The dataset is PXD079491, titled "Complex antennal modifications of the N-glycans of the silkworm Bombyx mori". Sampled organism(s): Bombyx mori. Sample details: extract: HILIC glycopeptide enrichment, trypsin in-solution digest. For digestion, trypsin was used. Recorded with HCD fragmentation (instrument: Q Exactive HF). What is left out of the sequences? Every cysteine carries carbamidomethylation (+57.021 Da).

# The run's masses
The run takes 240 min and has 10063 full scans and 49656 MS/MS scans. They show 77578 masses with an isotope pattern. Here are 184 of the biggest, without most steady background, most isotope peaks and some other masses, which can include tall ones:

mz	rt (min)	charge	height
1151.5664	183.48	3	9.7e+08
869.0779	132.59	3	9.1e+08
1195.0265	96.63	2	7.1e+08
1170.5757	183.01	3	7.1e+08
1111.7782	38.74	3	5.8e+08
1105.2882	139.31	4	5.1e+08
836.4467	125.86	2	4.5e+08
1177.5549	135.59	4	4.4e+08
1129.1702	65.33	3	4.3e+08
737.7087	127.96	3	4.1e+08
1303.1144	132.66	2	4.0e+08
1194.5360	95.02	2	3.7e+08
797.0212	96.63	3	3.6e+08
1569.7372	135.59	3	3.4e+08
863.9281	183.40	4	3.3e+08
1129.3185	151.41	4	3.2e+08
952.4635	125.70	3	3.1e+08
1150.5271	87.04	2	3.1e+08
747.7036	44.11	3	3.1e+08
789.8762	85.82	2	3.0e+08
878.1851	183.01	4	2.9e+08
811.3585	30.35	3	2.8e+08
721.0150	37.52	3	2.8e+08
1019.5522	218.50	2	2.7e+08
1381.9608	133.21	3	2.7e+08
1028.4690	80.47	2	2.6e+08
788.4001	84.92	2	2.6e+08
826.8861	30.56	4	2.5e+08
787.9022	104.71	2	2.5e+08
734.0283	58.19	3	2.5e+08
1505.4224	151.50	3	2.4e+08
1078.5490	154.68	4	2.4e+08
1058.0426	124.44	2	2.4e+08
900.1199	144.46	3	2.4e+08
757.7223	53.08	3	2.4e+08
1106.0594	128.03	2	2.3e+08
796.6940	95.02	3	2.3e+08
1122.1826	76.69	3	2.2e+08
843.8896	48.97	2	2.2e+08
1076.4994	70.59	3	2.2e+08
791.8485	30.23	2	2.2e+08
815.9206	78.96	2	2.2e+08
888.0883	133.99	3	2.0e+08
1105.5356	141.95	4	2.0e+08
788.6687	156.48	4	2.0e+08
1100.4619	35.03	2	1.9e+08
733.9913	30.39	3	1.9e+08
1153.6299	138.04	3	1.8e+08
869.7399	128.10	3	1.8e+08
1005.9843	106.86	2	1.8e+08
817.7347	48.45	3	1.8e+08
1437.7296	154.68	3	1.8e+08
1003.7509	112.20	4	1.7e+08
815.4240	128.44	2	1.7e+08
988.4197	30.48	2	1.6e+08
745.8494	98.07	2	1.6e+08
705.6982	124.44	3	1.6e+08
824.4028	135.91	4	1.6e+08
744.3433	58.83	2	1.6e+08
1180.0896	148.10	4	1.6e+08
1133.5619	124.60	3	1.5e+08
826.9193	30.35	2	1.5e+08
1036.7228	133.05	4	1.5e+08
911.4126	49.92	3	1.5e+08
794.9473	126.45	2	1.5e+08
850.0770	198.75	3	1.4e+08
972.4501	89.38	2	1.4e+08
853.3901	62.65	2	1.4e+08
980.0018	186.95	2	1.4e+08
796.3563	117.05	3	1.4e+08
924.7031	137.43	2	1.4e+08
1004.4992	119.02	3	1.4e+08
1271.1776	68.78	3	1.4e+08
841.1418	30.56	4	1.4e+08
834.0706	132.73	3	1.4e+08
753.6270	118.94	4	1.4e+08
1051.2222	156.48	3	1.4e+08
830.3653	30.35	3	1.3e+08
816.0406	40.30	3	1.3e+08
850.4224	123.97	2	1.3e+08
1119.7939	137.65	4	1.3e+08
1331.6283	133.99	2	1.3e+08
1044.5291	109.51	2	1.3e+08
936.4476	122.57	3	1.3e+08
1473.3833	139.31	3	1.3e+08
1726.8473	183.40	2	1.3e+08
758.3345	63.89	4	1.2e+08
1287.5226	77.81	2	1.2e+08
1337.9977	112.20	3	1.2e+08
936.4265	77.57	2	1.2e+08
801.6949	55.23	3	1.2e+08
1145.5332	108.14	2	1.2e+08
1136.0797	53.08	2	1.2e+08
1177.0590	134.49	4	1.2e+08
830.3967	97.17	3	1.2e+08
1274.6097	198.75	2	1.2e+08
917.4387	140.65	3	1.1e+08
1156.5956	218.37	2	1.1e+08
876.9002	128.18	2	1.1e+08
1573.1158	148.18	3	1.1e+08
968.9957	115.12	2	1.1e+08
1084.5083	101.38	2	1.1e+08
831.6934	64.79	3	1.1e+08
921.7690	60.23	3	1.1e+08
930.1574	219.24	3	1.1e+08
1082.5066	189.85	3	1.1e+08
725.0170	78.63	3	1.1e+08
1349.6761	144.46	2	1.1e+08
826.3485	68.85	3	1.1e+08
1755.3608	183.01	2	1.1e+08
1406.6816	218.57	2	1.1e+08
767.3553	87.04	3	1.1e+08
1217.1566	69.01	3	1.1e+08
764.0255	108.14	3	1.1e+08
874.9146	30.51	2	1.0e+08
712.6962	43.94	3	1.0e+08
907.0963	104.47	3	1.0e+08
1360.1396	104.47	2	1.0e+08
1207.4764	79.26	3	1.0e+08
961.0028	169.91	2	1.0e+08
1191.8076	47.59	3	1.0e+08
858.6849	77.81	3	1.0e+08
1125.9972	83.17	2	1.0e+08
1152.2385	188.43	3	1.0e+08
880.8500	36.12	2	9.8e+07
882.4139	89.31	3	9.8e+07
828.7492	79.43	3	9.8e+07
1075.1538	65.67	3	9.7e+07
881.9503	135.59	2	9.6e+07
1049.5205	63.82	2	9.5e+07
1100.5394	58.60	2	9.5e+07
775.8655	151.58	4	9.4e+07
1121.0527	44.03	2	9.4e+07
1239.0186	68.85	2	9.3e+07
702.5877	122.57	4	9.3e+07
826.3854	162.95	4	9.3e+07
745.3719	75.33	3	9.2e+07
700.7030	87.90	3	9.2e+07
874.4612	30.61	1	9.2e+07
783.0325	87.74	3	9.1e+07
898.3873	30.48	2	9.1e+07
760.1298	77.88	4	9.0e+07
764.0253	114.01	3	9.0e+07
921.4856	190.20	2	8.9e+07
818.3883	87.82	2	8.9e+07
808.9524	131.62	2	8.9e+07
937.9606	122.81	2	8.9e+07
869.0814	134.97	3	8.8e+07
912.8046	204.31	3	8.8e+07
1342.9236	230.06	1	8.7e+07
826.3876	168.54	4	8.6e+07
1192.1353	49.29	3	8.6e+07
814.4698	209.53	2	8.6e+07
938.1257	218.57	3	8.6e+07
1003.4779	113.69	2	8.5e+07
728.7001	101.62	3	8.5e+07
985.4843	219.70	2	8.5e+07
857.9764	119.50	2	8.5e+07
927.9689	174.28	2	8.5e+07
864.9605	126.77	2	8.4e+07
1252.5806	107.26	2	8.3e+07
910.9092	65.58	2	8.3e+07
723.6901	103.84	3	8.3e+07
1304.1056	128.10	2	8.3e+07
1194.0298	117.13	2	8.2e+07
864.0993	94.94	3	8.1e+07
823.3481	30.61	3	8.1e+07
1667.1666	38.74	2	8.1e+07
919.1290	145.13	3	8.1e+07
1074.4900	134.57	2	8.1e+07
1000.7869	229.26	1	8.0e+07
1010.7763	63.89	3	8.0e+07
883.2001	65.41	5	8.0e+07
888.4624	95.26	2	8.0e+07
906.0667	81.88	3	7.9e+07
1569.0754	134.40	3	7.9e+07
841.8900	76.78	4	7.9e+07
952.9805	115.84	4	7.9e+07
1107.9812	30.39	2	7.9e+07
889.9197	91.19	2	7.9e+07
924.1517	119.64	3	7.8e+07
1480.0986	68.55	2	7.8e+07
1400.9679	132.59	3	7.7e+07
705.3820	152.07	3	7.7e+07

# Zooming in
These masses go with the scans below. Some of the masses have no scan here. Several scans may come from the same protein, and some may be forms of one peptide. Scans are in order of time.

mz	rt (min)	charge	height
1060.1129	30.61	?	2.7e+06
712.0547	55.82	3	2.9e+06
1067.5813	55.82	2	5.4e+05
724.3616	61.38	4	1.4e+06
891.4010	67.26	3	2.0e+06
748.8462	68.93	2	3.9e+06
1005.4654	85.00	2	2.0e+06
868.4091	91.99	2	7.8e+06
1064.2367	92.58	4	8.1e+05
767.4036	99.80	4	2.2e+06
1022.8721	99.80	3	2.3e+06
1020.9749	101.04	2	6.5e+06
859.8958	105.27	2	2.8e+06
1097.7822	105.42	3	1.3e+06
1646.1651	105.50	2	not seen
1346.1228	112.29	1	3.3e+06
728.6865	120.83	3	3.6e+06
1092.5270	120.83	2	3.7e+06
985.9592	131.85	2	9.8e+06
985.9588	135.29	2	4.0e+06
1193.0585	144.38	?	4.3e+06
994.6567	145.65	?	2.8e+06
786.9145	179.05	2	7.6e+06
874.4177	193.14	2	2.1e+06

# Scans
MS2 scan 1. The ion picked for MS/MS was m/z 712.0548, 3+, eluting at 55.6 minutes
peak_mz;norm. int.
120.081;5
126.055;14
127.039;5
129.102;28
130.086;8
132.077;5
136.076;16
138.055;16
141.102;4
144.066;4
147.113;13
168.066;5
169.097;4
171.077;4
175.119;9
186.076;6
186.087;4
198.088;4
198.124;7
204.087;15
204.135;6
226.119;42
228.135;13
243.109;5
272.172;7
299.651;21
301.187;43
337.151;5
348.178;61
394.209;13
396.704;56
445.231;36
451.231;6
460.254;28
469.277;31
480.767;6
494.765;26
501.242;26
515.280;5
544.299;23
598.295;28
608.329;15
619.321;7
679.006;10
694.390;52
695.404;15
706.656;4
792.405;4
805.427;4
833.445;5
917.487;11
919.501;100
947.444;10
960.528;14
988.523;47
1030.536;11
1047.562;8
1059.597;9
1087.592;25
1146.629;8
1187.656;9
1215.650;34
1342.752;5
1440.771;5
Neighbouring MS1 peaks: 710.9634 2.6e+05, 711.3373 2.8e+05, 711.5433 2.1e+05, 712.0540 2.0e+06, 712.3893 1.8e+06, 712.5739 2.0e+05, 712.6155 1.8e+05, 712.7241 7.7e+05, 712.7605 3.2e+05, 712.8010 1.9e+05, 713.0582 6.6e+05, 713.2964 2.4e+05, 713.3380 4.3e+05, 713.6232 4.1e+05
Identified fragments: [(919.501, "y9"), (348.178, "b6 2+"), (396.704, "b7 2+"), (694.390, "y7"), (988.523, "b9"), (301.187, "y3"), (226.119, "QP internal"), (445.231, "b8 2+"), (1215.650, "b11"), (469.277, "y5"), (129.102, "y1-H2O"), (460.254, "y9 2+"), (598.295, "b5"), (501.242, "b4"), (494.765, "b9 2+"), (1087.592, "b10"), (544.299, "b10 2+"), (299.651, "b5 2+"), (608.329, "b11 2+"), (960.528, "a9"), (394.209, "PQPA internal"), (228.135, "VQ internal"), (147.113, "y1"), (1030.536, "y10-NH3"), (917.487, "b17 2+"), (1059.597, "a10"), (1187.656, "a11"), (1146.629, "y11"), (130.086, "y1-NH3"), (1047.562, "y10"), (198.124, "QP-CO internal"), (619.321, "PQPQPA internal"), (204.135, "y2"), (451.231, "QPQP internal"), (1440.771, "b13"), (1342.752, "y13"), (833.445, "b15 2+"), (805.427, "y8-NH3"), (792.405, "b7"), (141.102, "PA-CO internal"), (169.097, "PA internal")]
Match: NRTEPPPPVVQPQPQPAPGK, almost certain, 99%

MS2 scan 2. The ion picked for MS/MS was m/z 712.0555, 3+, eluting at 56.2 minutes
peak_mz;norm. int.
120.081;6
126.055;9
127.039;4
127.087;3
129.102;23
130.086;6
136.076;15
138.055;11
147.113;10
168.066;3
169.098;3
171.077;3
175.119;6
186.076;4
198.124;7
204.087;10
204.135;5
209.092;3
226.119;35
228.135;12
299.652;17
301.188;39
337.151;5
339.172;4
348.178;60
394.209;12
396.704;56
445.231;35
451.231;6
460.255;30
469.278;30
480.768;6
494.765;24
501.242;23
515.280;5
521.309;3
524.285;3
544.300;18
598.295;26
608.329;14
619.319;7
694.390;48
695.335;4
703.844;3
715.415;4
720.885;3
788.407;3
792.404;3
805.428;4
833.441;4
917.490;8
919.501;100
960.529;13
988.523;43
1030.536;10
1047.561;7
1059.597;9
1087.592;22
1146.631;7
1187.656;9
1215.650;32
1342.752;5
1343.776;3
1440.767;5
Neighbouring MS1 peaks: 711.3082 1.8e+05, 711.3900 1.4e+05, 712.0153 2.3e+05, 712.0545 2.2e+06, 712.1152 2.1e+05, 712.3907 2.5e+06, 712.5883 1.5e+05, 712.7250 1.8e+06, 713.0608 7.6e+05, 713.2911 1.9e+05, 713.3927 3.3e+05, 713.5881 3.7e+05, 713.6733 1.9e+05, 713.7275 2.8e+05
The same precursor as scan 1. Recurring here: that scan's y3, y5, y7, y9, y9 2+, y10, y11 and y13.
Identified fragments: [(919.501, "y9"), (348.178, "b6 2+"), (396.704, "b7 2+"), (694.390, "y7"), (988.523, "b9"), (301.188, "y3"), (226.119, "QP internal"), (445.231, "b8 2+"), (1215.650, "b11"), (469.278, "y5"), (460.255, "y9 2+"), (598.295, "b5"), (494.765, "b9 2+"), (501.242, "b4"), (129.102, "y1-H2O"), (1087.592, "b10"), (544.300, "b10 2+"), (299.652, "b5 2+"), (608.329, "b11 2+"), (960.529, "a9"), (394.209, "PQPA internal"), (228.135, "VQ internal"), (1030.536, "y10-NH3"), (147.113, "y1"), (1059.597, "a10"), (1187.656, "a11"), (917.490, "b17 2+"), (1146.631, "y11"), (1047.561, "y10"), (198.124, "QP-CO internal"), (619.319, "PQPQPA internal"), (451.231, "QPQP internal"), (130.086, "y1-NH3"), (1342.752, "y13"), (204.135, "y2"), (1440.767, "b13"), (339.172, "b6-H2O 2+"), (805.428, "y8-NH3"), (833.441, "b15 2+"), (524.285, "y10 2+"), (792.404, "b7"), (169.098, "PA internal"), (521.309, "PPVVQ internal"), (720.885, "b13 2+")]
Match: NRTEPPPPVVQPQPQPAPGK, almost certain, 99%

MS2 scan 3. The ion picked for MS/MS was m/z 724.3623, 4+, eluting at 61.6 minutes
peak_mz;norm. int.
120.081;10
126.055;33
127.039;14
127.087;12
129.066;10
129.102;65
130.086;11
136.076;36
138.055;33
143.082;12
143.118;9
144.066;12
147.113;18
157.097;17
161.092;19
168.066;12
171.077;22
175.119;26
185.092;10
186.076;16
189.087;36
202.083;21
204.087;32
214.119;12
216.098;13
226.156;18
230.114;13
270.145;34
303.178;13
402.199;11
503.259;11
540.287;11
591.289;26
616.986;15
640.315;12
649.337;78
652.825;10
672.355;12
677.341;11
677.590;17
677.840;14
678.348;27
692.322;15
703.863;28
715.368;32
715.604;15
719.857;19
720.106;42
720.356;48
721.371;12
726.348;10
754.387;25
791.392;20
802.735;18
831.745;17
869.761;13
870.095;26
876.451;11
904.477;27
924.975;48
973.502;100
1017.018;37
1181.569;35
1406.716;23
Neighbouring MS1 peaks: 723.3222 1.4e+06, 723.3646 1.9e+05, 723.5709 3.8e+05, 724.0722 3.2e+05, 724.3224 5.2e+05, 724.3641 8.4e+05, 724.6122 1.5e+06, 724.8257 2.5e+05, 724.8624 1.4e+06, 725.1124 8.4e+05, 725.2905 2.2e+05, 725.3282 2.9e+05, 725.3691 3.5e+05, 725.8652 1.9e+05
Identified fragments: [(973.502, "y18 2+"), (649.337, "y18 3+"), (924.975, "y17 2+"), (720.356, "precursor-NH3 4+ 13C"), (720.106, "precursor-NH3 4+"), (1017.018, "y19 2+"), (189.087, "b2"), (1181.569, "y11"), (270.145, "b3-H2O"), (703.863, "y13 2+"), (678.348, "y19 3+"), (870.095, "y25 3+ 13C"), (175.119, "y1"), (591.289, "y11 2+"), (754.387, "y14 2+"), (1406.716, "y13"), (171.077, "b2-H2O"), (202.083, "NS internal"), (161.092, "a2"), (719.857, "precursor-H2O 4+"), (802.735, "y23 3+"), (226.156, "PK internal"), (831.745, "y24 3+"), (157.097, "SP-CO internal"), (677.590, "y26 4+ 13C"), (616.986, "y17 3+"), (677.840, "y26 4+ 13C2"), (216.098, "QS internal"), (303.178, "y2"), (869.761, "y25 3+"), (230.114, "TQ internal"), (640.315, "y5"), (214.119, "VN internal"), (677.341, "y26 4+"), (540.287, "PPMIT internal"), (402.199, "b4"), (503.259, "y4"), (876.451, "y16 2+"), (185.092, "SP internal"), (129.066, "AG internal")]
Match: TSVNSGSTQSPPMITPKPTAGQSHAEQR, almost certain, 99%

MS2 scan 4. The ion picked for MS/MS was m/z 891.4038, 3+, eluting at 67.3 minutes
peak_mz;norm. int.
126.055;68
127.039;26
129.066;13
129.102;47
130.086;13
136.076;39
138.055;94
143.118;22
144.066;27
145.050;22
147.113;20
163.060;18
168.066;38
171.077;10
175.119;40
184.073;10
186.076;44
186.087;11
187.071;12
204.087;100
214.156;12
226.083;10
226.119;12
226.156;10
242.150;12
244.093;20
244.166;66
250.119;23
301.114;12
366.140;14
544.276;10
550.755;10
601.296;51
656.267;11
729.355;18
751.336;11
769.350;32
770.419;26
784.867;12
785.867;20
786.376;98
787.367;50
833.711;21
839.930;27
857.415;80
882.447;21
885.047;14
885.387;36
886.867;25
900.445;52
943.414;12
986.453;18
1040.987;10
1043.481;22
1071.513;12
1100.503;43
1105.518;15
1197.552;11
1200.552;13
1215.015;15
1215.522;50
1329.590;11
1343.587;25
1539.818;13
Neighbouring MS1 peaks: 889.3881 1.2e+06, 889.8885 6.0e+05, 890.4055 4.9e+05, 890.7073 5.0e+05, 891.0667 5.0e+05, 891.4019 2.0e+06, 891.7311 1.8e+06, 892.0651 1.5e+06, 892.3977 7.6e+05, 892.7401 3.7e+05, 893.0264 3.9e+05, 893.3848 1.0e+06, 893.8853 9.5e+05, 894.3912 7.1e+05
Identified fragments: [(786.376, "y8"), (857.415, "y9"), (244.166, "y2"), (900.445, "b10"), (601.296, "y6"), (1215.522, "y13"), (787.367, "b9"), (129.102, "y1-H2O"), (1100.503, "y12"), (885.387, "precursor-H2O 3+"), (769.350, "b9-H2O"), (1343.587, "y15"), (886.867, "y19 2+"), (1043.481, "y11"), (882.447, "b10-H2O"), (147.113, "y1"), (244.093, "NE internal"), (986.453, "y10"), (729.355, "y7"), (1200.552, "b13"), (130.086, "y1-NH3"), (129.066, "GA internal"), (301.114, "GNE internal"), (943.414, "y20 2+"), (1071.513, "b12"), (187.071, "b2"), (1329.590, "b14"), (186.087, "GQ internal"), (656.267, "b8-H2O"), (550.755, "y12 2+"), (226.156, "y2-H2O"), (544.276, "y5"), (226.083, "NE-H2O internal")]
Match: EGSTGQGGLIGNEEGADGGEAGQGGNEPK, almost certain, 99%

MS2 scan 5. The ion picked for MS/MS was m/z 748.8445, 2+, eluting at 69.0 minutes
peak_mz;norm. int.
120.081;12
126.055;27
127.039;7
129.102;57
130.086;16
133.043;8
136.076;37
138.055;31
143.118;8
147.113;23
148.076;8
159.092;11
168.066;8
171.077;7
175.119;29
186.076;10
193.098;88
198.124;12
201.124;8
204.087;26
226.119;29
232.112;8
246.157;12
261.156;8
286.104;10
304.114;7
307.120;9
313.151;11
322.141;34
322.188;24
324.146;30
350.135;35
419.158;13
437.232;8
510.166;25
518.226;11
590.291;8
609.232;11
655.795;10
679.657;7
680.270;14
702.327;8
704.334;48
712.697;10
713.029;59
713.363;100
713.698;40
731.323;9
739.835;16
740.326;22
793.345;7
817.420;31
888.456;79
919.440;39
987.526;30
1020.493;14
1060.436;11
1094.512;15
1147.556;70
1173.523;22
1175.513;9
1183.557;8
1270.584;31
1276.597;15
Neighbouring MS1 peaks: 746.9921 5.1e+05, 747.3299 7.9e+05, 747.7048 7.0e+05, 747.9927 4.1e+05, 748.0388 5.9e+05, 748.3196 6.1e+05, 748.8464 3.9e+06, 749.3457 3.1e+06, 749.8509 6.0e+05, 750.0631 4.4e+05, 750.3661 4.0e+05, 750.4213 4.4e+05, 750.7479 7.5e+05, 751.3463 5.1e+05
Identified fragments: [(129.102, "y1-H2O"), (324.146, "b2"), (147.113, "y1"), (740.326, "precursor-NH3 2+"), (1173.523, "y10"), (130.086, "y1-NH3"), (739.835, "precursor-H2O 2+"), (1060.436, "y9"), (159.092, "immonium W"), (655.795, "y11 2+"), (437.232, "b3"), (702.327, "y6")]
Match: WHLNEDHMATDK, highly likely, 90%

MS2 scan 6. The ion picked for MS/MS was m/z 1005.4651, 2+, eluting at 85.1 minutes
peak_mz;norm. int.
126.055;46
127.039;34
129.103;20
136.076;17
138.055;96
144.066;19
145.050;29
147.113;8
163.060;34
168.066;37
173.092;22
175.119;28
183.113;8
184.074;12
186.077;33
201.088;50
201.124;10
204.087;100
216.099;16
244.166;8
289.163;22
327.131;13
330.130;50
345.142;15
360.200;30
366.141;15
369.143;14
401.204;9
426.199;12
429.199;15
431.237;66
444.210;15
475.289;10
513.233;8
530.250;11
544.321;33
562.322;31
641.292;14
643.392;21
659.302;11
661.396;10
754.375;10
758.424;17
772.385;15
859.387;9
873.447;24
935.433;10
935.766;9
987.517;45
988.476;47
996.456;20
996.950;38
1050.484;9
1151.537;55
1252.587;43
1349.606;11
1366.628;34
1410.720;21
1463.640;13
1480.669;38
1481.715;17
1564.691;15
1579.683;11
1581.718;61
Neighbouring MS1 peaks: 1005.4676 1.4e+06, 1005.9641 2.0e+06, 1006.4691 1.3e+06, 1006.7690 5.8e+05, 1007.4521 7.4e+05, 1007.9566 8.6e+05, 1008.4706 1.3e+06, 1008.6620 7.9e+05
Identified fragments: [(431.237, "y4"), (1581.718, "y14"), (1151.537, "y10"), (201.088, "b2"), (330.130, "b3"), (988.476, "y9"), (1252.587, "y11"), (1480.669, "y13"), (996.950, "precursor-NH3 2+"), (1366.628, "y12"), (544.321, "y5"), (360.200, "y3"), (175.119, "y1"), (873.447, "y8"), (289.163, "y2"), (173.092, "a2"), (643.392, "y6"), (996.456, "precursor-H2O 2+"), (136.076, "immonium Y"), (758.424, "y7"), (216.099, "TN internal"), (444.210, "EVTN internal"), (1564.691, "y14-NH3"), (429.199, "b4"), (1463.640, "y13-NH3"), (1579.683, "b14"), (1349.606, "y12-NH3"), (530.250, "b5"), (201.124, "VT internal"), (859.387, "b8"), (401.204, "a4"), (183.113, "VT-H2O internal")]
Match: AEEVTNNTYDDDVIAANR, almost certain, 99%

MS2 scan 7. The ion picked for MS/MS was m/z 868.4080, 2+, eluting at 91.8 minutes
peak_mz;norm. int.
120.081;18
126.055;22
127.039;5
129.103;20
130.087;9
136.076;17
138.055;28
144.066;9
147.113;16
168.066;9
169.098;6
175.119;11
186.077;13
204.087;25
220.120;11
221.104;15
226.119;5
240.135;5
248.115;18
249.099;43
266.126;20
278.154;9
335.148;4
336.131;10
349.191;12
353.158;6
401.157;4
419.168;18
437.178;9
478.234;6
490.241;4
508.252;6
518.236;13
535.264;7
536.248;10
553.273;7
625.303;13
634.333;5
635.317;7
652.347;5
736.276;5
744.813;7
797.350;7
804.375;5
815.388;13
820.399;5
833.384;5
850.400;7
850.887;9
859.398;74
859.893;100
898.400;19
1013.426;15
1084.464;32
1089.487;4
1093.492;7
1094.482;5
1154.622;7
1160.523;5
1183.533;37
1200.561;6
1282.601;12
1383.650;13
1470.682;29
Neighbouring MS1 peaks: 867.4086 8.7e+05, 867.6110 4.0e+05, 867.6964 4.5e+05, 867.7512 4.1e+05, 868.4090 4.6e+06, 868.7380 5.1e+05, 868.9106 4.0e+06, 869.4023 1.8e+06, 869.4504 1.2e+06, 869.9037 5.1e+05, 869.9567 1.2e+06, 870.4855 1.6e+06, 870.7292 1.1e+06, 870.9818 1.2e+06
Identified fragments: [(859.893, "precursor-NH3 2+"), (859.398, "precursor-H2O 2+"), (249.099, "b2-NH3"), (1183.533, "y11"), (1084.464, "y10"), (1470.682, "y14"), (129.103, "y1-H2O"), (266.126, "b2"), (898.400, "y8"), (248.115, "b2-H2O"), (120.081, "immonium F"), (147.113, "y1"), (1013.426, "y9"), (1383.650, "y13"), (625.303, "y5"), (1282.601, "y12"), (349.191, "y3"), (336.131, "b3-NH3"), (536.248, "b5-NH3"), (130.087, "y1-NH3"), (437.178, "b4-NH3"), (278.154, "y2"), (797.350, "y7"), (553.273, "b5"), (535.264, "b5-H2O"), (635.317, "b6-NH3"), (1093.492, "b11-H2O"), (478.234, "y4"), (353.158, "b3"), (652.347, "b6"), (634.333, "b6-H2O"), (820.399, "b8-H2O"), (1094.482, "b11-NH3"), (804.375, "y15 2+"), (335.148, "b3-H2O")]
Match: QHSTVVADTGDFEAMK, almost certain, 99%

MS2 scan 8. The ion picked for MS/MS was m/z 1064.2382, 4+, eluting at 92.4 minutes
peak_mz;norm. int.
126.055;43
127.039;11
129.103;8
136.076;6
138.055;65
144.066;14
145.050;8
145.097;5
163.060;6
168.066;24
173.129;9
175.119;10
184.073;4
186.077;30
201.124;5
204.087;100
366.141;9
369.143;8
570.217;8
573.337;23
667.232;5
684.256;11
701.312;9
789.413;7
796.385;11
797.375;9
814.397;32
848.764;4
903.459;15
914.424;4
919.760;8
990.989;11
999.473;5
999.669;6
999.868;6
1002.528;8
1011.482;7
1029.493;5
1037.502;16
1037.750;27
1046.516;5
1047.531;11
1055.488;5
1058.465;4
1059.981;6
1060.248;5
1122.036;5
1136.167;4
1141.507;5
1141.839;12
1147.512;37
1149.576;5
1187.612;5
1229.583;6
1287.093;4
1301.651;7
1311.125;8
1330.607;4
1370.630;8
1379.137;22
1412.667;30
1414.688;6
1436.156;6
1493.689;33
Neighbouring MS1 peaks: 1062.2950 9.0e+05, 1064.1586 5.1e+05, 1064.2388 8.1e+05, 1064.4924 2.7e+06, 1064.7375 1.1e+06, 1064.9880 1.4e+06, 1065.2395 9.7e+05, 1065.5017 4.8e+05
Identified fragments: [(1147.512, "y32 3+"), (814.397, "b7"), (573.337, "y5"), (1379.137, "y26 2+"), (903.459, "y8"), (684.256, "PDNNEN internal"), (796.385, "b7-H2O"), (175.119, "y1"), (173.129, "a2"), (797.375, "b7-NH3"), (701.312, "b6"), (1370.630, "y26-NH3 2+"), (570.217, "PDNNE internal"), (1002.528, "y9"), (919.760, "y26 3+"), (789.413, "y7"), (1301.651, "y12"), (1229.583, "y23 2+"), (1059.981, "precursor-NH3 4+"), (1436.156, "y27 2+"), (201.124, "b2"), (1187.612, "y11"), (1122.036, "y21 2+"), (1330.607, "y25 2+"), (1287.093, "y24 2+")]
Match: TVEEQNIPDNNENPSDSQDSSSVSHEINGQVNSEPSITR, highly likely, 90%

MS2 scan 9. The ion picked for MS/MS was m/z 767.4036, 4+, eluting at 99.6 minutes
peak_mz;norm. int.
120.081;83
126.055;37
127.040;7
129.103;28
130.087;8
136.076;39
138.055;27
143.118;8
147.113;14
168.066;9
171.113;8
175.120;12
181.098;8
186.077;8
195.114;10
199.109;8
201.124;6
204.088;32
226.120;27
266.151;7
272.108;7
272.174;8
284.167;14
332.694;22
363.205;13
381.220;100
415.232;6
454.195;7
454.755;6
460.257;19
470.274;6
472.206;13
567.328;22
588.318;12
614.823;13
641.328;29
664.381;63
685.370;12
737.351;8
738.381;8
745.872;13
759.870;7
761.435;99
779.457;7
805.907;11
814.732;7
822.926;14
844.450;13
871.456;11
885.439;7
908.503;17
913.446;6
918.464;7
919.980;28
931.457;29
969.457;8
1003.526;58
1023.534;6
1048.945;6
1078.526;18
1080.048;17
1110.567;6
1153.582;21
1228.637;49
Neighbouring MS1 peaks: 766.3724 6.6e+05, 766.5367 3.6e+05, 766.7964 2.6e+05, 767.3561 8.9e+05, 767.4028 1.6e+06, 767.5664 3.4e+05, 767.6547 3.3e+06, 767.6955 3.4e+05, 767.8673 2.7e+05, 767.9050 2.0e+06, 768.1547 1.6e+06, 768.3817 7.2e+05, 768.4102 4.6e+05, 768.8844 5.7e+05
Identified fragments: [(381.220, "y7 2+"), (761.435, "y7"), (120.081, "immonium F"), (664.381, "y6"), (1003.526, "b11"), (1228.637, "b13"), (641.328, "b7"), (919.980, "y18 2+"), (226.120, "PQ internal"), (567.328, "y5"), (332.694, "y6 2+"), (1153.582, "b24 2+"), (460.257, "PPPAP internal"), (1080.048, "b23 2+"), (908.503, "y8"), (822.926, "y16 2+"), (284.167, "y5 2+"), (363.205, "PPPA internal"), (472.206, "PTASD internal"), (614.823, "b13 2+"), (844.450, "b18 2+"), (175.120, "y1"), (588.318, "PPPAPQ internal"), (871.456, "y17 2+"), (195.114, "PP internal"), (181.098, "PT-H2O internal"), (738.381, "b8"), (171.113, "PT-CO internal"), (199.109, "PT internal"), (272.174, "y2"), (266.151, "PPA internal"), (1023.534, "y9"), (470.274, "y4"), (454.755, "y8 2+"), (415.232, "b5"), (1110.567, "y10")]
Match: KASGAPEPPPAPQPPPPAPTASDFPPPPTPR, almost certain, 99%

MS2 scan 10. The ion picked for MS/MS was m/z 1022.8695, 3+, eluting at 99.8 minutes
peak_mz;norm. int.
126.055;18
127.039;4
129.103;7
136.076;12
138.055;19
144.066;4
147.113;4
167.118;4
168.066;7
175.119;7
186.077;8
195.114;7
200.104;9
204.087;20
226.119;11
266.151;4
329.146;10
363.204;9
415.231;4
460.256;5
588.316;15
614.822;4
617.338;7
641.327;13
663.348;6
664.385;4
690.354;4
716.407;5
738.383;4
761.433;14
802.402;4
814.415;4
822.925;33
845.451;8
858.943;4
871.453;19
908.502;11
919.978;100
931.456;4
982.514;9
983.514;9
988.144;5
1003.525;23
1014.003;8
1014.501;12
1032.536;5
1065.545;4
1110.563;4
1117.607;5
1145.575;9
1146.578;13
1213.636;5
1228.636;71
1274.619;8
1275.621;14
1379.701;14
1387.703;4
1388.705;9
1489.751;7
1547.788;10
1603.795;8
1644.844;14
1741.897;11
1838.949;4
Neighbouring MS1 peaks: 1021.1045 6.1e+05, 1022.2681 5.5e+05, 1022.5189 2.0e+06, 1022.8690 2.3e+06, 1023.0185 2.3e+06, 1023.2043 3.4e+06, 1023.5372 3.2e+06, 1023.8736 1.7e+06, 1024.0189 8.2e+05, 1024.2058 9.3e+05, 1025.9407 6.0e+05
The same neutral mass as scan 9, at another charge and at about the same time. The peaks in common include that scan's y1, y6, y7, y8, y10, y16 2+, y17 2+ and y18 2+.
Identified fragments: [(919.978, "y18 2+"), (1228.636, "b13"), (822.925, "y16 2+"), (1003.525, "b11"), (871.453, "y17 2+"), (588.316, "PPPAPQ internal"), (1644.844, "y16"), (1379.701, "y13"), (761.433, "y7"), (641.327, "b7"), (1741.897, "y17"), (226.119, "PQ internal"), (908.502, "y8"), (1547.788, "y15"), (363.204, "PPPA internal"), (175.119, "y1"), (195.114, "PP internal"), (663.348, "b14 2+"), (1213.636, "y24 2+"), (460.256, "PPPAP internal"), (1032.536, "y20 2+"), (738.383, "b8"), (614.822, "b13 2+"), (415.231, "b5"), (266.151, "PPA internal"), (1838.949, "y18"), (167.118, "PP-CO internal"), (664.385, "y6"), (690.354, "y13 2+"), (1110.563, "y10"), (814.415, "y16-NH3 2+")]
Match: KASGAPEPPPAPQPPPPAPTASDFPPPPTPR, highly likely, 90%

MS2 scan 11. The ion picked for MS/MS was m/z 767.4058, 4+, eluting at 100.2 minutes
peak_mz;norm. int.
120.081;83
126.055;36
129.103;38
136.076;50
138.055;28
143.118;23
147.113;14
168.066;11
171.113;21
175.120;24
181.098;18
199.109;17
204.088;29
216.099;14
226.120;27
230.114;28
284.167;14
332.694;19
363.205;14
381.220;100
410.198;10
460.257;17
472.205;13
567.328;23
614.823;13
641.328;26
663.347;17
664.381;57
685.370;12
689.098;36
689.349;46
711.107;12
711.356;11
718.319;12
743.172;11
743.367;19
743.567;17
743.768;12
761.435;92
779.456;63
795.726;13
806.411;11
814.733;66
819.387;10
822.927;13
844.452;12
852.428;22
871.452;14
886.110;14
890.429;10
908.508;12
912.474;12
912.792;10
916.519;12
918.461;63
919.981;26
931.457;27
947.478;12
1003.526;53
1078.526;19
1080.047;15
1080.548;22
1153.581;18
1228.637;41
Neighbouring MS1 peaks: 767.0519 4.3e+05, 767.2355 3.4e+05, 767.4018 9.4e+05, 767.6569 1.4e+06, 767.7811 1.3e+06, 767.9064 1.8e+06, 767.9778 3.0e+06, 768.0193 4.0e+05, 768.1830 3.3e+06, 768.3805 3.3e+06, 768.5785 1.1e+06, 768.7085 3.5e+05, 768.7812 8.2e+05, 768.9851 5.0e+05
Same neutral mass as scan 10, in a different charge state and at about the same time. Recurring here: that scan's b14 2+, y1, y6, y7, y8, y16 2+, y17 2+ and y18 2+.
Identified fragments: [(381.220, "y7 2+"), (761.435, "y7"), (120.081, "immonium F"), (664.381, "y6"), (1003.526, "b11"), (1228.637, "b13"), (226.120, "PQ internal"), (919.981, "y18 2+"), (641.328, "b7"), (175.120, "y1"), (567.328, "y5"), (1080.548, "b23 2+ 13C"), (171.113, "PT-CO internal"), (332.694, "y6 2+"), (181.098, "PT-H2O internal"), (1153.581, "b24 2+"), (460.257, "PPPAP internal"), (199.109, "PT internal"), (663.347, "b14 2+"), (1080.047, "b23 2+"), (284.167, "y5 2+"), (216.099, "ASG internal"), (363.205, "PPPA internal"), (871.452, "y17 2+"), (822.927, "y16 2+"), (472.205, "PTASD internal"), (614.823, "b13 2+"), (908.508, "y8"), (844.452, "b18 2+")]
Match: KASGAPEPPPAPQPPPPAPTASDFPPPPTPR, highly likely, 90%

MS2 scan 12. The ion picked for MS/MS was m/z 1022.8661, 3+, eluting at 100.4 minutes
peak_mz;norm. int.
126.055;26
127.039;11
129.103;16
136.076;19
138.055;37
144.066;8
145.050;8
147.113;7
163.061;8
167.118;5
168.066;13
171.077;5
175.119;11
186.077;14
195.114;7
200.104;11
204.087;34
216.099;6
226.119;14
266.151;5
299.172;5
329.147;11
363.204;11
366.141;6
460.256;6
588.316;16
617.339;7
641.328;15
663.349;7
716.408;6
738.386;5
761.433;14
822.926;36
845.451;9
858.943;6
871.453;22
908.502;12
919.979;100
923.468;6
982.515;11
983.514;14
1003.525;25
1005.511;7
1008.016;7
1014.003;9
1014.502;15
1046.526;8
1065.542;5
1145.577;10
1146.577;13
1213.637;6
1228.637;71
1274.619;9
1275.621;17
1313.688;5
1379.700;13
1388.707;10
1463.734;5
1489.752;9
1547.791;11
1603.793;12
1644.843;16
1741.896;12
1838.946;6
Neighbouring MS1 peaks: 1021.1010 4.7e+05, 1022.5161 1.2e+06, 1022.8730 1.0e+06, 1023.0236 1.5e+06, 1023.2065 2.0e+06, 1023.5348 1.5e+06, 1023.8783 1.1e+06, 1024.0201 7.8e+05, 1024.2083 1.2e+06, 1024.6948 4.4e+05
The same neutral mass as scan 9, at another charge. The peaks in common include that scan's b11, b13, y1, y7, y8, y16 2+, y17 2+ and y18 2+.
Identified fragments: [(919.979, "y18 2+"), (1228.637, "b13"), (822.926, "y16 2+"), (1003.525, "b11"), (871.453, "y17 2+"), (1644.843, "y16"), (588.316, "PPPAPQ internal"), (641.328, "b7"), (761.433, "y7"), (226.119, "PQ internal"), (1379.700, "y13"), (1741.896, "y17"), (908.502, "y8"), (175.119, "y1"), (1547.791, "y15"), (363.204, "PPPA internal"), (663.349, "b14 2+"), (1005.511, "y9-H2O"), (195.114, "PP internal"), (1213.637, "y24 2+"), (216.099, "ASG internal"), (460.256, "PPPAP internal"), (1838.946, "y18"), (266.151, "PPA internal"), (738.386, "b8"), (167.118, "PP-CO internal")]
Match: KASGAPEPPPAPQPPPPAPTASDFPPPPTPR, highly likely, 90%

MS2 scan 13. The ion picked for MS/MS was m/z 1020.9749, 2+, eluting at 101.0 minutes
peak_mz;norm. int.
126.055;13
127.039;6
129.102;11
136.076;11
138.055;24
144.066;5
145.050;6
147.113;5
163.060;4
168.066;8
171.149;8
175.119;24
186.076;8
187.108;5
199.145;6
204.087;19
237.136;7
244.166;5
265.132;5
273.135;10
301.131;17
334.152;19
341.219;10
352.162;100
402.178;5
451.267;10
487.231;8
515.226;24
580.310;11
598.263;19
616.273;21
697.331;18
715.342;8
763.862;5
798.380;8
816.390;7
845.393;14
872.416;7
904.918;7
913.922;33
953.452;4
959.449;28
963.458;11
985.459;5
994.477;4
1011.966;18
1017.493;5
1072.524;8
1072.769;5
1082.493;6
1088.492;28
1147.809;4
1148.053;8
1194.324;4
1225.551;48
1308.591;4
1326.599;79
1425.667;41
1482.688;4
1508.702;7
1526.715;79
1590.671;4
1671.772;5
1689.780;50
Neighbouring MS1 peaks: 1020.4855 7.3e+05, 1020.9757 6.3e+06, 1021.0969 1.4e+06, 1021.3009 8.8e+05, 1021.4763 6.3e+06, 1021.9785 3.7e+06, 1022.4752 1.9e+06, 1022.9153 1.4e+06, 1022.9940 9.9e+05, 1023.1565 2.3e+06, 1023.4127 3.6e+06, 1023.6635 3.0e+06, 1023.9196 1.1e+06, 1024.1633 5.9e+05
Identified fragments: [(352.162, "b3"), (1326.599, "y10"), (1526.715, "y12"), (1689.780, "y13"), (1225.551, "y9"), (1425.667, "y11"), (913.922, "y14 2+"), (959.449, "y7"), (1088.492, "y8"), (175.119, "y1"), (515.226, "b4"), (616.273, "b5"), (334.152, "b3-H2O"), (598.263, "b5-H2O"), (697.331, "b6-H2O"), (1011.966, "precursor-H2O 2+"), (301.131, "HY internal"), (845.393, "y13 2+"), (136.076, "immonium Y"), (580.310, "y4"), (963.458, "y15 2+"), (451.267, "y3"), (273.135, "HY-CO internal"), (715.342, "b6"), (487.231, "a4"), (798.380, "b7-H2O"), (872.416, "y6"), (904.918, "y14-H2O 2+"), (816.390, "b7"), (1508.702, "y12-H2O"), (237.136, "VH internal"), (1082.493, "b9"), (187.108, "a2"), (763.862, "y12 2+"), (1671.772, "y13-H2O"), (402.178, "HYT internal"), (1308.591, "y10-H2O"), (1590.671, "b13"), (953.452, "b8")]
Match: DVHYTVTHESYEEYIR, almost certain, 99%

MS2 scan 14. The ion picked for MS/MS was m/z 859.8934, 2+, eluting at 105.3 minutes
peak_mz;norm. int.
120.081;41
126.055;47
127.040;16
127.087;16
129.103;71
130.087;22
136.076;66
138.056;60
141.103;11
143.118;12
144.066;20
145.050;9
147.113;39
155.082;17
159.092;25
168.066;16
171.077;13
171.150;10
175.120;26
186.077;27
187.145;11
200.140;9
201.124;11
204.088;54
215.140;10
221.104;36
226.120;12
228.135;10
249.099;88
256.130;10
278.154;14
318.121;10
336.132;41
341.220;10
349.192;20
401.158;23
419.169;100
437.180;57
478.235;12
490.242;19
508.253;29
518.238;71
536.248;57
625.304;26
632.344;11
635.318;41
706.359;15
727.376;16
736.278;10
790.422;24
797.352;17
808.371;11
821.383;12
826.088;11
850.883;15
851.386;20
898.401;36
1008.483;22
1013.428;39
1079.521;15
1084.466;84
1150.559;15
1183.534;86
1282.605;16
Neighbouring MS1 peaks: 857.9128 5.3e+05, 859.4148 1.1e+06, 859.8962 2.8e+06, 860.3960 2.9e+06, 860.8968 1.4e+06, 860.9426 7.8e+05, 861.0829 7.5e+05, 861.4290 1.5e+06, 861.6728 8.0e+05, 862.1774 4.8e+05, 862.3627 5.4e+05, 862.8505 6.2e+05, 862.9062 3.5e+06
Against scan 7, this peptide measures about 17.03 Da lighter. Shared peaks include scan 7's y4, y5, y7, y8, y9, y10, y11 and y12. Moved by the same mass: that scan's b2 to 249.099, b3 to 336.132, b5 to 536.248, b6 to 635.318.
Identified fragments: [(419.169, "b4-H2O"), (249.099, "b2"), (1183.534, "y11"), (1084.466, "y10"), (518.238, "b5-H2O"), (129.103, "y1-H2O"), (437.180, "b4"), (536.248, "b5"), (635.318, "b6"), (336.132, "b3"), (120.081, "immonium F"), (147.113, "y1"), (1013.428, "y9"), (898.401, "y8"), (221.104, "a2"), (508.253, "a5"), (625.304, "y5"), (130.087, "y1-NH3"), (851.386, "precursor-NH3 2+"), (349.192, "y3"), (797.352, "y7"), (1282.605, "y12"), (850.883, "precursor-H2O 2+"), (706.359, "b7"), (278.154, "y2"), (478.235, "y4"), (821.383, "b8"), (201.124, "TV internal"), (318.121, "b3-H2O")]
Match: [Gln->pyro-Glu]-QHSTVVADTGDFEAMK, almost certain, 99%

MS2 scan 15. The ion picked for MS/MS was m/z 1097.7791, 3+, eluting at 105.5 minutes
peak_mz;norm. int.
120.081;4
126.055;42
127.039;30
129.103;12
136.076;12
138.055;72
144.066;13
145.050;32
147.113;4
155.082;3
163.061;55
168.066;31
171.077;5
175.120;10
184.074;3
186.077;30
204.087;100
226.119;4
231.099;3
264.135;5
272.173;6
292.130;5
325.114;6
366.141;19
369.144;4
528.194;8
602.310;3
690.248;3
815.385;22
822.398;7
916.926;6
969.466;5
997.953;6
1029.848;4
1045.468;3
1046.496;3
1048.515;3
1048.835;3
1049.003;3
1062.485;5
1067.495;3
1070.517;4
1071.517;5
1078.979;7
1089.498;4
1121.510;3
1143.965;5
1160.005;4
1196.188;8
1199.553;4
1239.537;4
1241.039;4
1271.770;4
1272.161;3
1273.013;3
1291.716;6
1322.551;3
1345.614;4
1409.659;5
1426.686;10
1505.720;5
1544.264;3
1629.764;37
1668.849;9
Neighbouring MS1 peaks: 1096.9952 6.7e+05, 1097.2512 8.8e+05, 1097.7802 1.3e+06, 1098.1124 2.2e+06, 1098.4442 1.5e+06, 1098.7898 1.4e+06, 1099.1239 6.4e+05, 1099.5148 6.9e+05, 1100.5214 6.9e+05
Identified fragments: [(204.087, "ox HexNAc"), (138.055, "ox HexNAc fragment"), (1629.764, "Y1"), (168.066, "ox HexNAc-2H2O"), (186.077, "ox HexNAc-H2O"), (815.385, "Y1 2+"), (366.141, "ox HexHexNAc"), (144.066, "ox HexNAc fragment"), (136.076, "immonium Y"), (1426.686, "Y0"), (175.120, "y1"), (528.194, "ox Hex2HexNAc"), (1078.979, "Y4 2+"), (822.398, "y7"), (272.173, "y2"), (916.926, "Y2 2+"), (997.953, "Y3 2+"), (969.466, "y8"), (1071.517, "y9 13C"), (1070.517, "y9"), (1199.553, "y10"), (120.081, "immonium F"), (1160.005, "Y5 2+"), (231.099, "ET internal"), (602.310, "y5")]
Match: LN[Glycan:HexNAc2Hex9]ETFGYCGLPR, highly likely, 90%

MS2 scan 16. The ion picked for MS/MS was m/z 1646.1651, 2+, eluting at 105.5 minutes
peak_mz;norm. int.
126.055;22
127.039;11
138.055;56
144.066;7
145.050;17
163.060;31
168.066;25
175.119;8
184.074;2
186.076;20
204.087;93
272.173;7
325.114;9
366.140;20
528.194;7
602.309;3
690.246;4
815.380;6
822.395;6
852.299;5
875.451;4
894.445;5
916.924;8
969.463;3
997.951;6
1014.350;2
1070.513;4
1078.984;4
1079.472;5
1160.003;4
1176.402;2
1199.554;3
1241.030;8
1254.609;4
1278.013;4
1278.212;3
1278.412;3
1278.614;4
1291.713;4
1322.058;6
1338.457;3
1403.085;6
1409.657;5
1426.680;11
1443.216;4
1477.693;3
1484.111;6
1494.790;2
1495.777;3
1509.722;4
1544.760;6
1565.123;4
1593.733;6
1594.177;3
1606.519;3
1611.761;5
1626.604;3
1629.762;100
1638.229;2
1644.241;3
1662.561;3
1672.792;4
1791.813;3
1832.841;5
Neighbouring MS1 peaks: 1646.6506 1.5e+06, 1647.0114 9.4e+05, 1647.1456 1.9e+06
Identified fragments: [(1629.762, "Y1"), (204.087, "ox HexNAc"), (138.055, "ox HexNAc fragment"), (168.066, "ox HexNAc-2H2O"), (186.076, "ox HexNAc-H2O"), (366.140, "ox HexHexNAc"), (1426.680, "Y0"), (175.119, "y1"), (916.924, "Y2 2+"), (528.194, "ox Hex2HexNAc"), (144.066, "ox HexNAc fragment"), (272.173, "y2"), (822.395, "y7"), (997.951, "Y3 2+"), (815.380, "Y1 2+"), (1832.841, "Y2"), (1160.003, "Y5 2+"), (1078.984, "Y4 2+"), (1070.513, "y9"), (969.463, "y8"), (602.309, "y5"), (1199.554, "y10")]
Match: LN[Glycan:HexNAc2Hex9]ETFGYCGLPR, highly likely, 90%

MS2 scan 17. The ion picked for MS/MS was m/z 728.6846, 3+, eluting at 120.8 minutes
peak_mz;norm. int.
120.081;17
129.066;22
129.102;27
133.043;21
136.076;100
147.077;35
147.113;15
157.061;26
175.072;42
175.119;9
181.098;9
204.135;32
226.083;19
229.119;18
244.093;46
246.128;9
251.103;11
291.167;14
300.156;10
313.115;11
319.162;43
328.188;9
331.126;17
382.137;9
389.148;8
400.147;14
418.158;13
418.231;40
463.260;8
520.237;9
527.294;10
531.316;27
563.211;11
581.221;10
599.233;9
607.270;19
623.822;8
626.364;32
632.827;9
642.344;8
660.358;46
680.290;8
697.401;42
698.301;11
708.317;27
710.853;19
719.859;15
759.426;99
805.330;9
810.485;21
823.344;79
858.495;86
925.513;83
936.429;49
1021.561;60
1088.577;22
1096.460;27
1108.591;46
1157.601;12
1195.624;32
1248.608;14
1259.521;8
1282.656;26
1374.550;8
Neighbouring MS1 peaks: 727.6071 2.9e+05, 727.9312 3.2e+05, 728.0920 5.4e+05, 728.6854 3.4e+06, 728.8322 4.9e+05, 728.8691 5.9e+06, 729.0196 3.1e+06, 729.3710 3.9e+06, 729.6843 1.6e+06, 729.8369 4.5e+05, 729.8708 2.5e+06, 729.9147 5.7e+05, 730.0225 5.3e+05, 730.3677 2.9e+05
Identified fragments: [(136.076, "immonium Y"), (925.513, "b9"), (823.344, "y8"), (936.429, "y9"), (697.401, "b7"), (626.364, "b6"), (129.102, "y1-H2O"), (1096.460, "y10"), (708.317, "y7"), (1088.577, "b10"), (133.043, "immonium C(cam)"), (810.485, "b8"), (607.270, "y6"), (147.113, "y1"), (291.167, "y3"), (1248.608, "b11"), (418.158, "DTSN internal"), (300.156, "ALD internal"), (527.294, "b5"), (520.237, "y5"), (805.330, "y8-H2O"), (1374.550, "y12"), (1259.521, "y11"), (463.260, "b9 2+"), (389.148, "CID internal")]
Match: GRAELVALDYCIDTSNDGSK, almost certain, 99%
Looks chimeric with: SSSSSYVVEIVDGK/2 at m/z 728.87, with b2 175.072, y2 204.135, y3 319.162, y4 418.231, y5 531.316, b6 599.233, y6 660.358, b7 698.301, y7 759.426, y8 858.495, y9 1021.561, y10 1108.591, y11 1195.624, y12 1282.656

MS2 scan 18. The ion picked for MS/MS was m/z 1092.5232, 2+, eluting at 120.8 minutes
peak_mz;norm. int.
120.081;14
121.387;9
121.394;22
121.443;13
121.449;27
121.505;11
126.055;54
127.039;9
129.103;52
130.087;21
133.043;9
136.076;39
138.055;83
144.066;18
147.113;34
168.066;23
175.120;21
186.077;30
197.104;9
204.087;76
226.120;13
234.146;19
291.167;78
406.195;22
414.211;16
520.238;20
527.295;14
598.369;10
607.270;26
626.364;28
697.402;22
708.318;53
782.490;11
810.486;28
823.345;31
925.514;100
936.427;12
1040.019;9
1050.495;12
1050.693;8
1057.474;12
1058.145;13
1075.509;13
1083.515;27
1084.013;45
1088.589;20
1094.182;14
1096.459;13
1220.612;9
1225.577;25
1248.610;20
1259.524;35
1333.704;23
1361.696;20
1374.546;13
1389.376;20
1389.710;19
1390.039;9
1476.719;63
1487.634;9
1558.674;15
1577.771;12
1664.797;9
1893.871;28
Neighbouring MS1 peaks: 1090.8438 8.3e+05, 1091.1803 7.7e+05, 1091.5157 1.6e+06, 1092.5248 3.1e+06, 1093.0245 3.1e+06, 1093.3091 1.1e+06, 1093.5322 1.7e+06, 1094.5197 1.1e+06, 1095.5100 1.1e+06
The same neutral mass as scan 17, at another charge and at about the same time. The peaks in common include that scan's y5, y6, y7, y8, y9, y10, y11 and y12.
Identified fragments: [(925.514, "b9"), (291.167, "y3"), (1476.719, "b13"), (708.318, "y7"), (129.103, "y1-H2O"), (1084.013, "precursor-NH3 2+"), (136.076, "immonium Y"), (1259.524, "y11"), (147.113, "y1"), (823.345, "y8"), (810.486, "b8"), (1893.871, "b17"), (626.364, "b6"), (1083.515, "precursor-H2O 2+"), (607.270, "y6"), (1333.704, "a12"), (406.195, "y4"), (697.402, "b7"), (130.087, "y1-NH3"), (1361.696, "b12"), (1248.610, "b11"), (520.238, "y5"), (234.146, "y2"), (414.211, "b4"), (1558.674, "y14"), (527.295, "b5"), (1096.459, "y10"), (1374.546, "y12"), (1577.771, "b14"), (936.427, "y9"), (782.490, "a8"), (598.369, "a6"), (133.043, "immonium C(cam)"), (1487.634, "y13"), (197.104, "b2-NH3"), (1664.797, "b15"), (1220.612, "a11")]
Match: GRAELVALDYCIDTSNDGSK, almost certain, 99%

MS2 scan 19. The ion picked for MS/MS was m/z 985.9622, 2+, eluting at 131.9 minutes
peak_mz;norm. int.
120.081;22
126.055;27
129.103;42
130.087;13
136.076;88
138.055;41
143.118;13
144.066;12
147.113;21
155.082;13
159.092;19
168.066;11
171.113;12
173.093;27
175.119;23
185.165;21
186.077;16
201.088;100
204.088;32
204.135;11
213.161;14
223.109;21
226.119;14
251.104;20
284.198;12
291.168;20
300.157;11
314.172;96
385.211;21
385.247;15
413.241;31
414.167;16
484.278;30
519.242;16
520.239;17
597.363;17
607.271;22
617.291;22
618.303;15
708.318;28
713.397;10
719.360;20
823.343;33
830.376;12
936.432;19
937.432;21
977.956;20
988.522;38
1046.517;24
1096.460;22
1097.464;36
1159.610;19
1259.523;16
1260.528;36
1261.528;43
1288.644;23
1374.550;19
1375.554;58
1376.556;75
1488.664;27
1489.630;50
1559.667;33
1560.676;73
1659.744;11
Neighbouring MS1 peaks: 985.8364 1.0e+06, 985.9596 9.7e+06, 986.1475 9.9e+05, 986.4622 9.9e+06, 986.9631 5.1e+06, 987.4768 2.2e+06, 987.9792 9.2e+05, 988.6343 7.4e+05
Against scan 18, this peptide measures about 213.12 Da lighter. Recurring here: scan 18's y5, y6, y7, y8, y9, y10, y11 and y12. Moved by the same mass: scan 18's b4 to 201.088 (b2 here), b5 to 314.172 (b3 here), b6 to 413.241 (b4 here), b7 to 484.278 (b5 here), b8 to 597.363 (b6 here).
Identified fragments: [(201.088, "b2"), (314.172, "b3"), (136.076, "immonium Y"), (129.103, "y1-H2O"), (823.343, "y8"), (413.241, "b4"), (484.278, "b5"), (708.318, "y7"), (173.093, "a2"), (1096.460, "y10"), (607.271, "y6"), (937.432, "y9 13C"), (147.113, "y1"), (291.168, "y3"), (1374.550, "y12"), (936.432, "y9"), (597.363, "b6"), (520.239, "y5"), (1259.523, "y11"), (385.247, "a4"), (130.087, "y1-NH3"), (284.198, "LVA internal"), (300.157, "ALD internal")]
Match: AELVALDYCIDTSNDGSK, almost certain, 99%

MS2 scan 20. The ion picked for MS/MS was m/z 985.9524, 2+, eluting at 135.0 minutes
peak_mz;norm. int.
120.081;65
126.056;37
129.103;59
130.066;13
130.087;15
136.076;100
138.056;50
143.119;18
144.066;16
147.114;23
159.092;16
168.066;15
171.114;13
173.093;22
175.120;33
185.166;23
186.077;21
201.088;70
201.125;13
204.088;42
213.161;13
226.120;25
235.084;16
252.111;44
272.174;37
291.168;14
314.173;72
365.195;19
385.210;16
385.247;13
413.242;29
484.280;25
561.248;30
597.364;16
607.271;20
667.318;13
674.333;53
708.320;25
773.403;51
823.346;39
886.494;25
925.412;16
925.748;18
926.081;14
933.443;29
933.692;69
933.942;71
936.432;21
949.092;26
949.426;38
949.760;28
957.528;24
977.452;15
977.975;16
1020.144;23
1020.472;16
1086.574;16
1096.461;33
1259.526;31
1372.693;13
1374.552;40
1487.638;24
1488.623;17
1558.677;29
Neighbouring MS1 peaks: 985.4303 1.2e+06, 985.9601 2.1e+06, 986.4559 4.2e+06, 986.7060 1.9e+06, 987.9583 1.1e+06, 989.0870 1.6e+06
Same precursor as scan 19, but 3 min later. Shared peaks include scan 19's y3, y6, y7, y8, y9, y10, y11 and y12.
Identified fragments: [(136.076, "immonium Y"), (314.173, "b3"), (201.088, "b2"), (129.103, "y1-H2O"), (1374.552, "y12"), (823.346, "y8"), (1096.461, "y10"), (1259.526, "y11"), (1558.677, "y14"), (413.242, "b4"), (708.320, "y7"), (484.280, "b5"), (1487.638, "y13"), (147.114, "y1"), (173.093, "a2"), (936.432, "y9"), (607.271, "y6"), (597.364, "b6"), (130.087, "y1-NH3"), (977.452, "precursor-NH3 2+"), (291.168, "y3"), (385.247, "a4")]
Match: AELVALDYCIDTSNDGSK, almost certain, 99%

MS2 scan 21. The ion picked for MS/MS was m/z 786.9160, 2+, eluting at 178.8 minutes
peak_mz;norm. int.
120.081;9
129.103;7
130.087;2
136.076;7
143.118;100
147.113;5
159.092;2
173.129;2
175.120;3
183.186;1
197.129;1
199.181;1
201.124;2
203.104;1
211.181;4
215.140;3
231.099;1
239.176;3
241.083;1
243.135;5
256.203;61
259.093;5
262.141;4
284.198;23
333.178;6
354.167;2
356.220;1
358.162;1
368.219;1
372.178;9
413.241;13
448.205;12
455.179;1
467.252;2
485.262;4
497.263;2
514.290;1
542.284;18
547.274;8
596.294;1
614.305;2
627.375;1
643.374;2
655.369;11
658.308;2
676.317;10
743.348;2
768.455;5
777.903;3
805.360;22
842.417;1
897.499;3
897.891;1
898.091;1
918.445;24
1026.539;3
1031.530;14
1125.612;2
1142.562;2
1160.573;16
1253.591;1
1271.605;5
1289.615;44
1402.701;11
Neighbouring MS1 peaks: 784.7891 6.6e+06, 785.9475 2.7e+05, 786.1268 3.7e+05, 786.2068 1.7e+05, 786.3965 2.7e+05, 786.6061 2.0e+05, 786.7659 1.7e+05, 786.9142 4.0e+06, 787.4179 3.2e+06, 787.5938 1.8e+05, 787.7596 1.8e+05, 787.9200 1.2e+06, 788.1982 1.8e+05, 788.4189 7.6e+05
Identified fragments: [(448.205, "y4"), (547.274, "y5"), (129.103, "y1-H2O"), (333.178, "y3"), (147.113, "y1"), (777.903, "precursor-H2O 2+"), (1026.539, "b10"), (130.087, "y1-NH3"), (614.305, "b6"), (1125.612, "b11"), (201.124, "a2"), (596.294, "b6-H2O"), (842.417, "b8")]
Match: DLTNLGLDAIVDEGK, highly likely, 90%

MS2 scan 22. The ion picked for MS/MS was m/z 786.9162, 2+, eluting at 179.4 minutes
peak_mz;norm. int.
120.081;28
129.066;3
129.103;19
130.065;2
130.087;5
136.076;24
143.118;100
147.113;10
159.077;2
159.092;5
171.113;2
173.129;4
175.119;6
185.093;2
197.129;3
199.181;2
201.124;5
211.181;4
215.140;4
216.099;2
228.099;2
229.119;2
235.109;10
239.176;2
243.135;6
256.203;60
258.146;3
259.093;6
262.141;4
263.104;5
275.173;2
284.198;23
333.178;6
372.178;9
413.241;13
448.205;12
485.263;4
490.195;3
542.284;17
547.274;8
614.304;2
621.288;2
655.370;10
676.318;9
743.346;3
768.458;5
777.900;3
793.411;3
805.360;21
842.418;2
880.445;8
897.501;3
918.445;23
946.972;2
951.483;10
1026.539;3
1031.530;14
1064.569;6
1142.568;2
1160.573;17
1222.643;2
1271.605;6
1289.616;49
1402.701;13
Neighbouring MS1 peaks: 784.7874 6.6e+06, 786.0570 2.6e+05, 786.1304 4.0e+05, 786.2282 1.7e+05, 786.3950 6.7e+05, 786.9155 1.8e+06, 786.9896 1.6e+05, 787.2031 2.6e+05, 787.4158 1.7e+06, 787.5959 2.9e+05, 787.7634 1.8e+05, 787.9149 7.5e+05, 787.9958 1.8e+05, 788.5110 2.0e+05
The same precursor as scan 21. The peaks in common include scan 21's y1, y3, y4 and y5.
Identified fragments: [(129.103, "y1-H2O"), (448.205, "y4"), (147.113, "y1"), (547.274, "y5"), (333.178, "y3"), (130.087, "y1-NH3"), (201.124, "a2"), (777.900, "precursor-H2O 2+"), (229.119, "b2"), (1222.643, "b12-H2O")]
Match: DLTNLGLDAIVDEGK, highly likely, 90%

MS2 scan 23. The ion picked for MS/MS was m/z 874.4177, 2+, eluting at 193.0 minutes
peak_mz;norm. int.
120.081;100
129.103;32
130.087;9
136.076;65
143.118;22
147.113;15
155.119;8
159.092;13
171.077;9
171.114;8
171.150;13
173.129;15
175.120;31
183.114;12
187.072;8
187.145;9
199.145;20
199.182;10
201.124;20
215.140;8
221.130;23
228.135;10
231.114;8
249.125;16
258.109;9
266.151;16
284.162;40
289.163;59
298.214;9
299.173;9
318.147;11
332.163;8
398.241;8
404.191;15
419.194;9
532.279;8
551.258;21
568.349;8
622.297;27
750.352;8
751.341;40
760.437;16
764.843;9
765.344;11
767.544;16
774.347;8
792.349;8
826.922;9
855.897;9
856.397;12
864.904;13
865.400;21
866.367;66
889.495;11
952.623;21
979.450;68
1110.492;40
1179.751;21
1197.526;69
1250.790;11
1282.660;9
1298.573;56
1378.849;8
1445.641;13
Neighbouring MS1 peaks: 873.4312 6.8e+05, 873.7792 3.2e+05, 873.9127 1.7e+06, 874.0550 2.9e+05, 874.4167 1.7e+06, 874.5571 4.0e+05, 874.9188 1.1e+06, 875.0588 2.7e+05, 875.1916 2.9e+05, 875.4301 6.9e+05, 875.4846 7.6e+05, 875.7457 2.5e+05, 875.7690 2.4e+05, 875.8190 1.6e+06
Identified fragments: [(120.081, "immonium F"), (1197.526, "y10"), (979.450, "y8"), (866.367, "y7"), (289.163, "y2"), (1298.573, "y11"), (284.162, "b3-H2O"), (1110.492, "y9"), (751.341, "y6"), (175.120, "y1"), (622.297, "y5"), (221.130, "TF-CO internal"), (865.400, "precursor-NH3 2+"), (551.258, "y4"), (201.124, "b2"), (249.125, "TF internal"), (404.191, "y3"), (173.129, "a2"), (1445.641, "y12"), (864.904, "precursor-H2O 2+"), (183.114, "b2-H2O"), (765.344, "y13-H2O 2+ 13C"), (764.843, "y13-H2O 2+"), (231.114, "TF-H2O internal"), (332.163, "SML internal"), (532.279, "b5-H2O"), (750.352, "b7-H2O")]
Match: LSTFTSMLDEAFDNR selected as M+1, almost certain, 99%

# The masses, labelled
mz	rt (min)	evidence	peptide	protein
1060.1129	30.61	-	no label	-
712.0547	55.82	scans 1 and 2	NRTEPPPPVVQPQPQPAPGK	ubiquitinyl hydrolase 1 (A0A8R2R0C4)
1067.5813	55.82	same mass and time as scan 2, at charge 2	NRTEPPPPVVQPQPQPAPGK	ubiquitinyl hydrolase 1 (A0A8R2R0C4)
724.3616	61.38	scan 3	TSVNSGSTQSPPMITPKPTAGQSHAEQR	ubiquitinyl hydrolase 1 (A0A8R2R0C4)
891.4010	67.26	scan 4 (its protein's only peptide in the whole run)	EGSTGQGGLIGNEEGADGGEAGQGGNEPK	Serine incorporator (A0A8R2QXY0) (rests on one peptide)
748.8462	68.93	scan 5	WHLNEDHMATDK	Transaldolase (Q1HPK3)
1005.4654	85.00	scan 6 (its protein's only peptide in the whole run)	AEEVTNNTYDDDVIAANR	Signal recognition particle receptor alpha subunit (Q0N2R5) (rests on one peptide)
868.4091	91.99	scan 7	QHSTVVADTGDFEAMK	Transaldolase (Q1HPK3)
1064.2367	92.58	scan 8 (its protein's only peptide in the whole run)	TVEEQNIPDNNENPSDSQDSSSVSHEINGQVNSEPSITR	SEC7 domain-containing protein (A0A8R2LYC2) (rests on one peptide)
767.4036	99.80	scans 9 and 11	KASGAPEPPPAPQPPPPAPTASDFPPPPTPR	ubiquitinyl hydrolase 1 (A0A8R2R0C4)
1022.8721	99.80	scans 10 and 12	KASGAPEPPPAPQPPPPAPTASDFPPPPTPR	ubiquitinyl hydrolase 1 (A0A8R2R0C4)
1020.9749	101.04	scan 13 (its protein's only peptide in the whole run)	DVHYTVTHESYEEYIR	Arrestin C-terminal-like domain-containing protein (A0A8R2G7S1) (rests on one peptide)
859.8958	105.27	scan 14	[Gln->pyro-Glu]-QHSTVVADTGDFEAMK	Transaldolase (Q1HPK3)
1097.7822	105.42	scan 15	LN[Glycan:HexNAc2Hex9]ETFGYCGLPR	Alpha-mannosidase (A0A8R2QVI5)
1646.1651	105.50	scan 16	LN[Glycan:HexNAc2Hex9]ETFGYCGLPR	Alpha-mannosidase (A0A8R2QVI5)
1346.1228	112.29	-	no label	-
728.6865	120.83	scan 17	GRAELVALDYCIDTSNDGSK	Glycine N-methyltransferase (A0A8R2M244)
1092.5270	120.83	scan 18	GRAELVALDYCIDTSNDGSK	Glycine N-methyltransferase (A0A8R2M244)
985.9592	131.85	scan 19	AELVALDYCIDTSNDGSK	Glycine N-methyltransferase (A0A8R2M244)
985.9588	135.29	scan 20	AELVALDYCIDTSNDGSK	Glycine N-methyltransferase (A0A8R2M244)
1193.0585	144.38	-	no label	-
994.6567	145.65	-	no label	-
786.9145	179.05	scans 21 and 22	DLTNLGLDAIVDEGK	Alpha-mannosidase (A0A8R2QVI5)
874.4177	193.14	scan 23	LSTFTSMLDEAFDNR selected as M+1	Glycine N-methyltransferase (A0A8R2M244)

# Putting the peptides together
- Scans 1, 2, 3, 9, 10, 11 and 12: 3 peptides of ubiquitinyl hydrolase 1 (A0A8R2R0C4). These scans cover residues 534-584 and 666-693 of its 1123 residues.
- Scans 5, 7 and 14: 2 peptides of Transaldolase (Q1HPK3). These scans cover residues 20-35 and 295-306 of its 332 residues.
- Scans 15, 16, 21 and 22: 2 peptides of Alpha-mannosidase (A0A8R2QVI5). These scans cover residues 166-177 and 615-629 of its 1035 residues.
- Scans 17, 18, 19, 20 and 23: 3 peptides of Glycine N-methyltransferase (101738705, A0A8R2M244). These scans cover residues 215-234 and 249-263 of its 293 residues.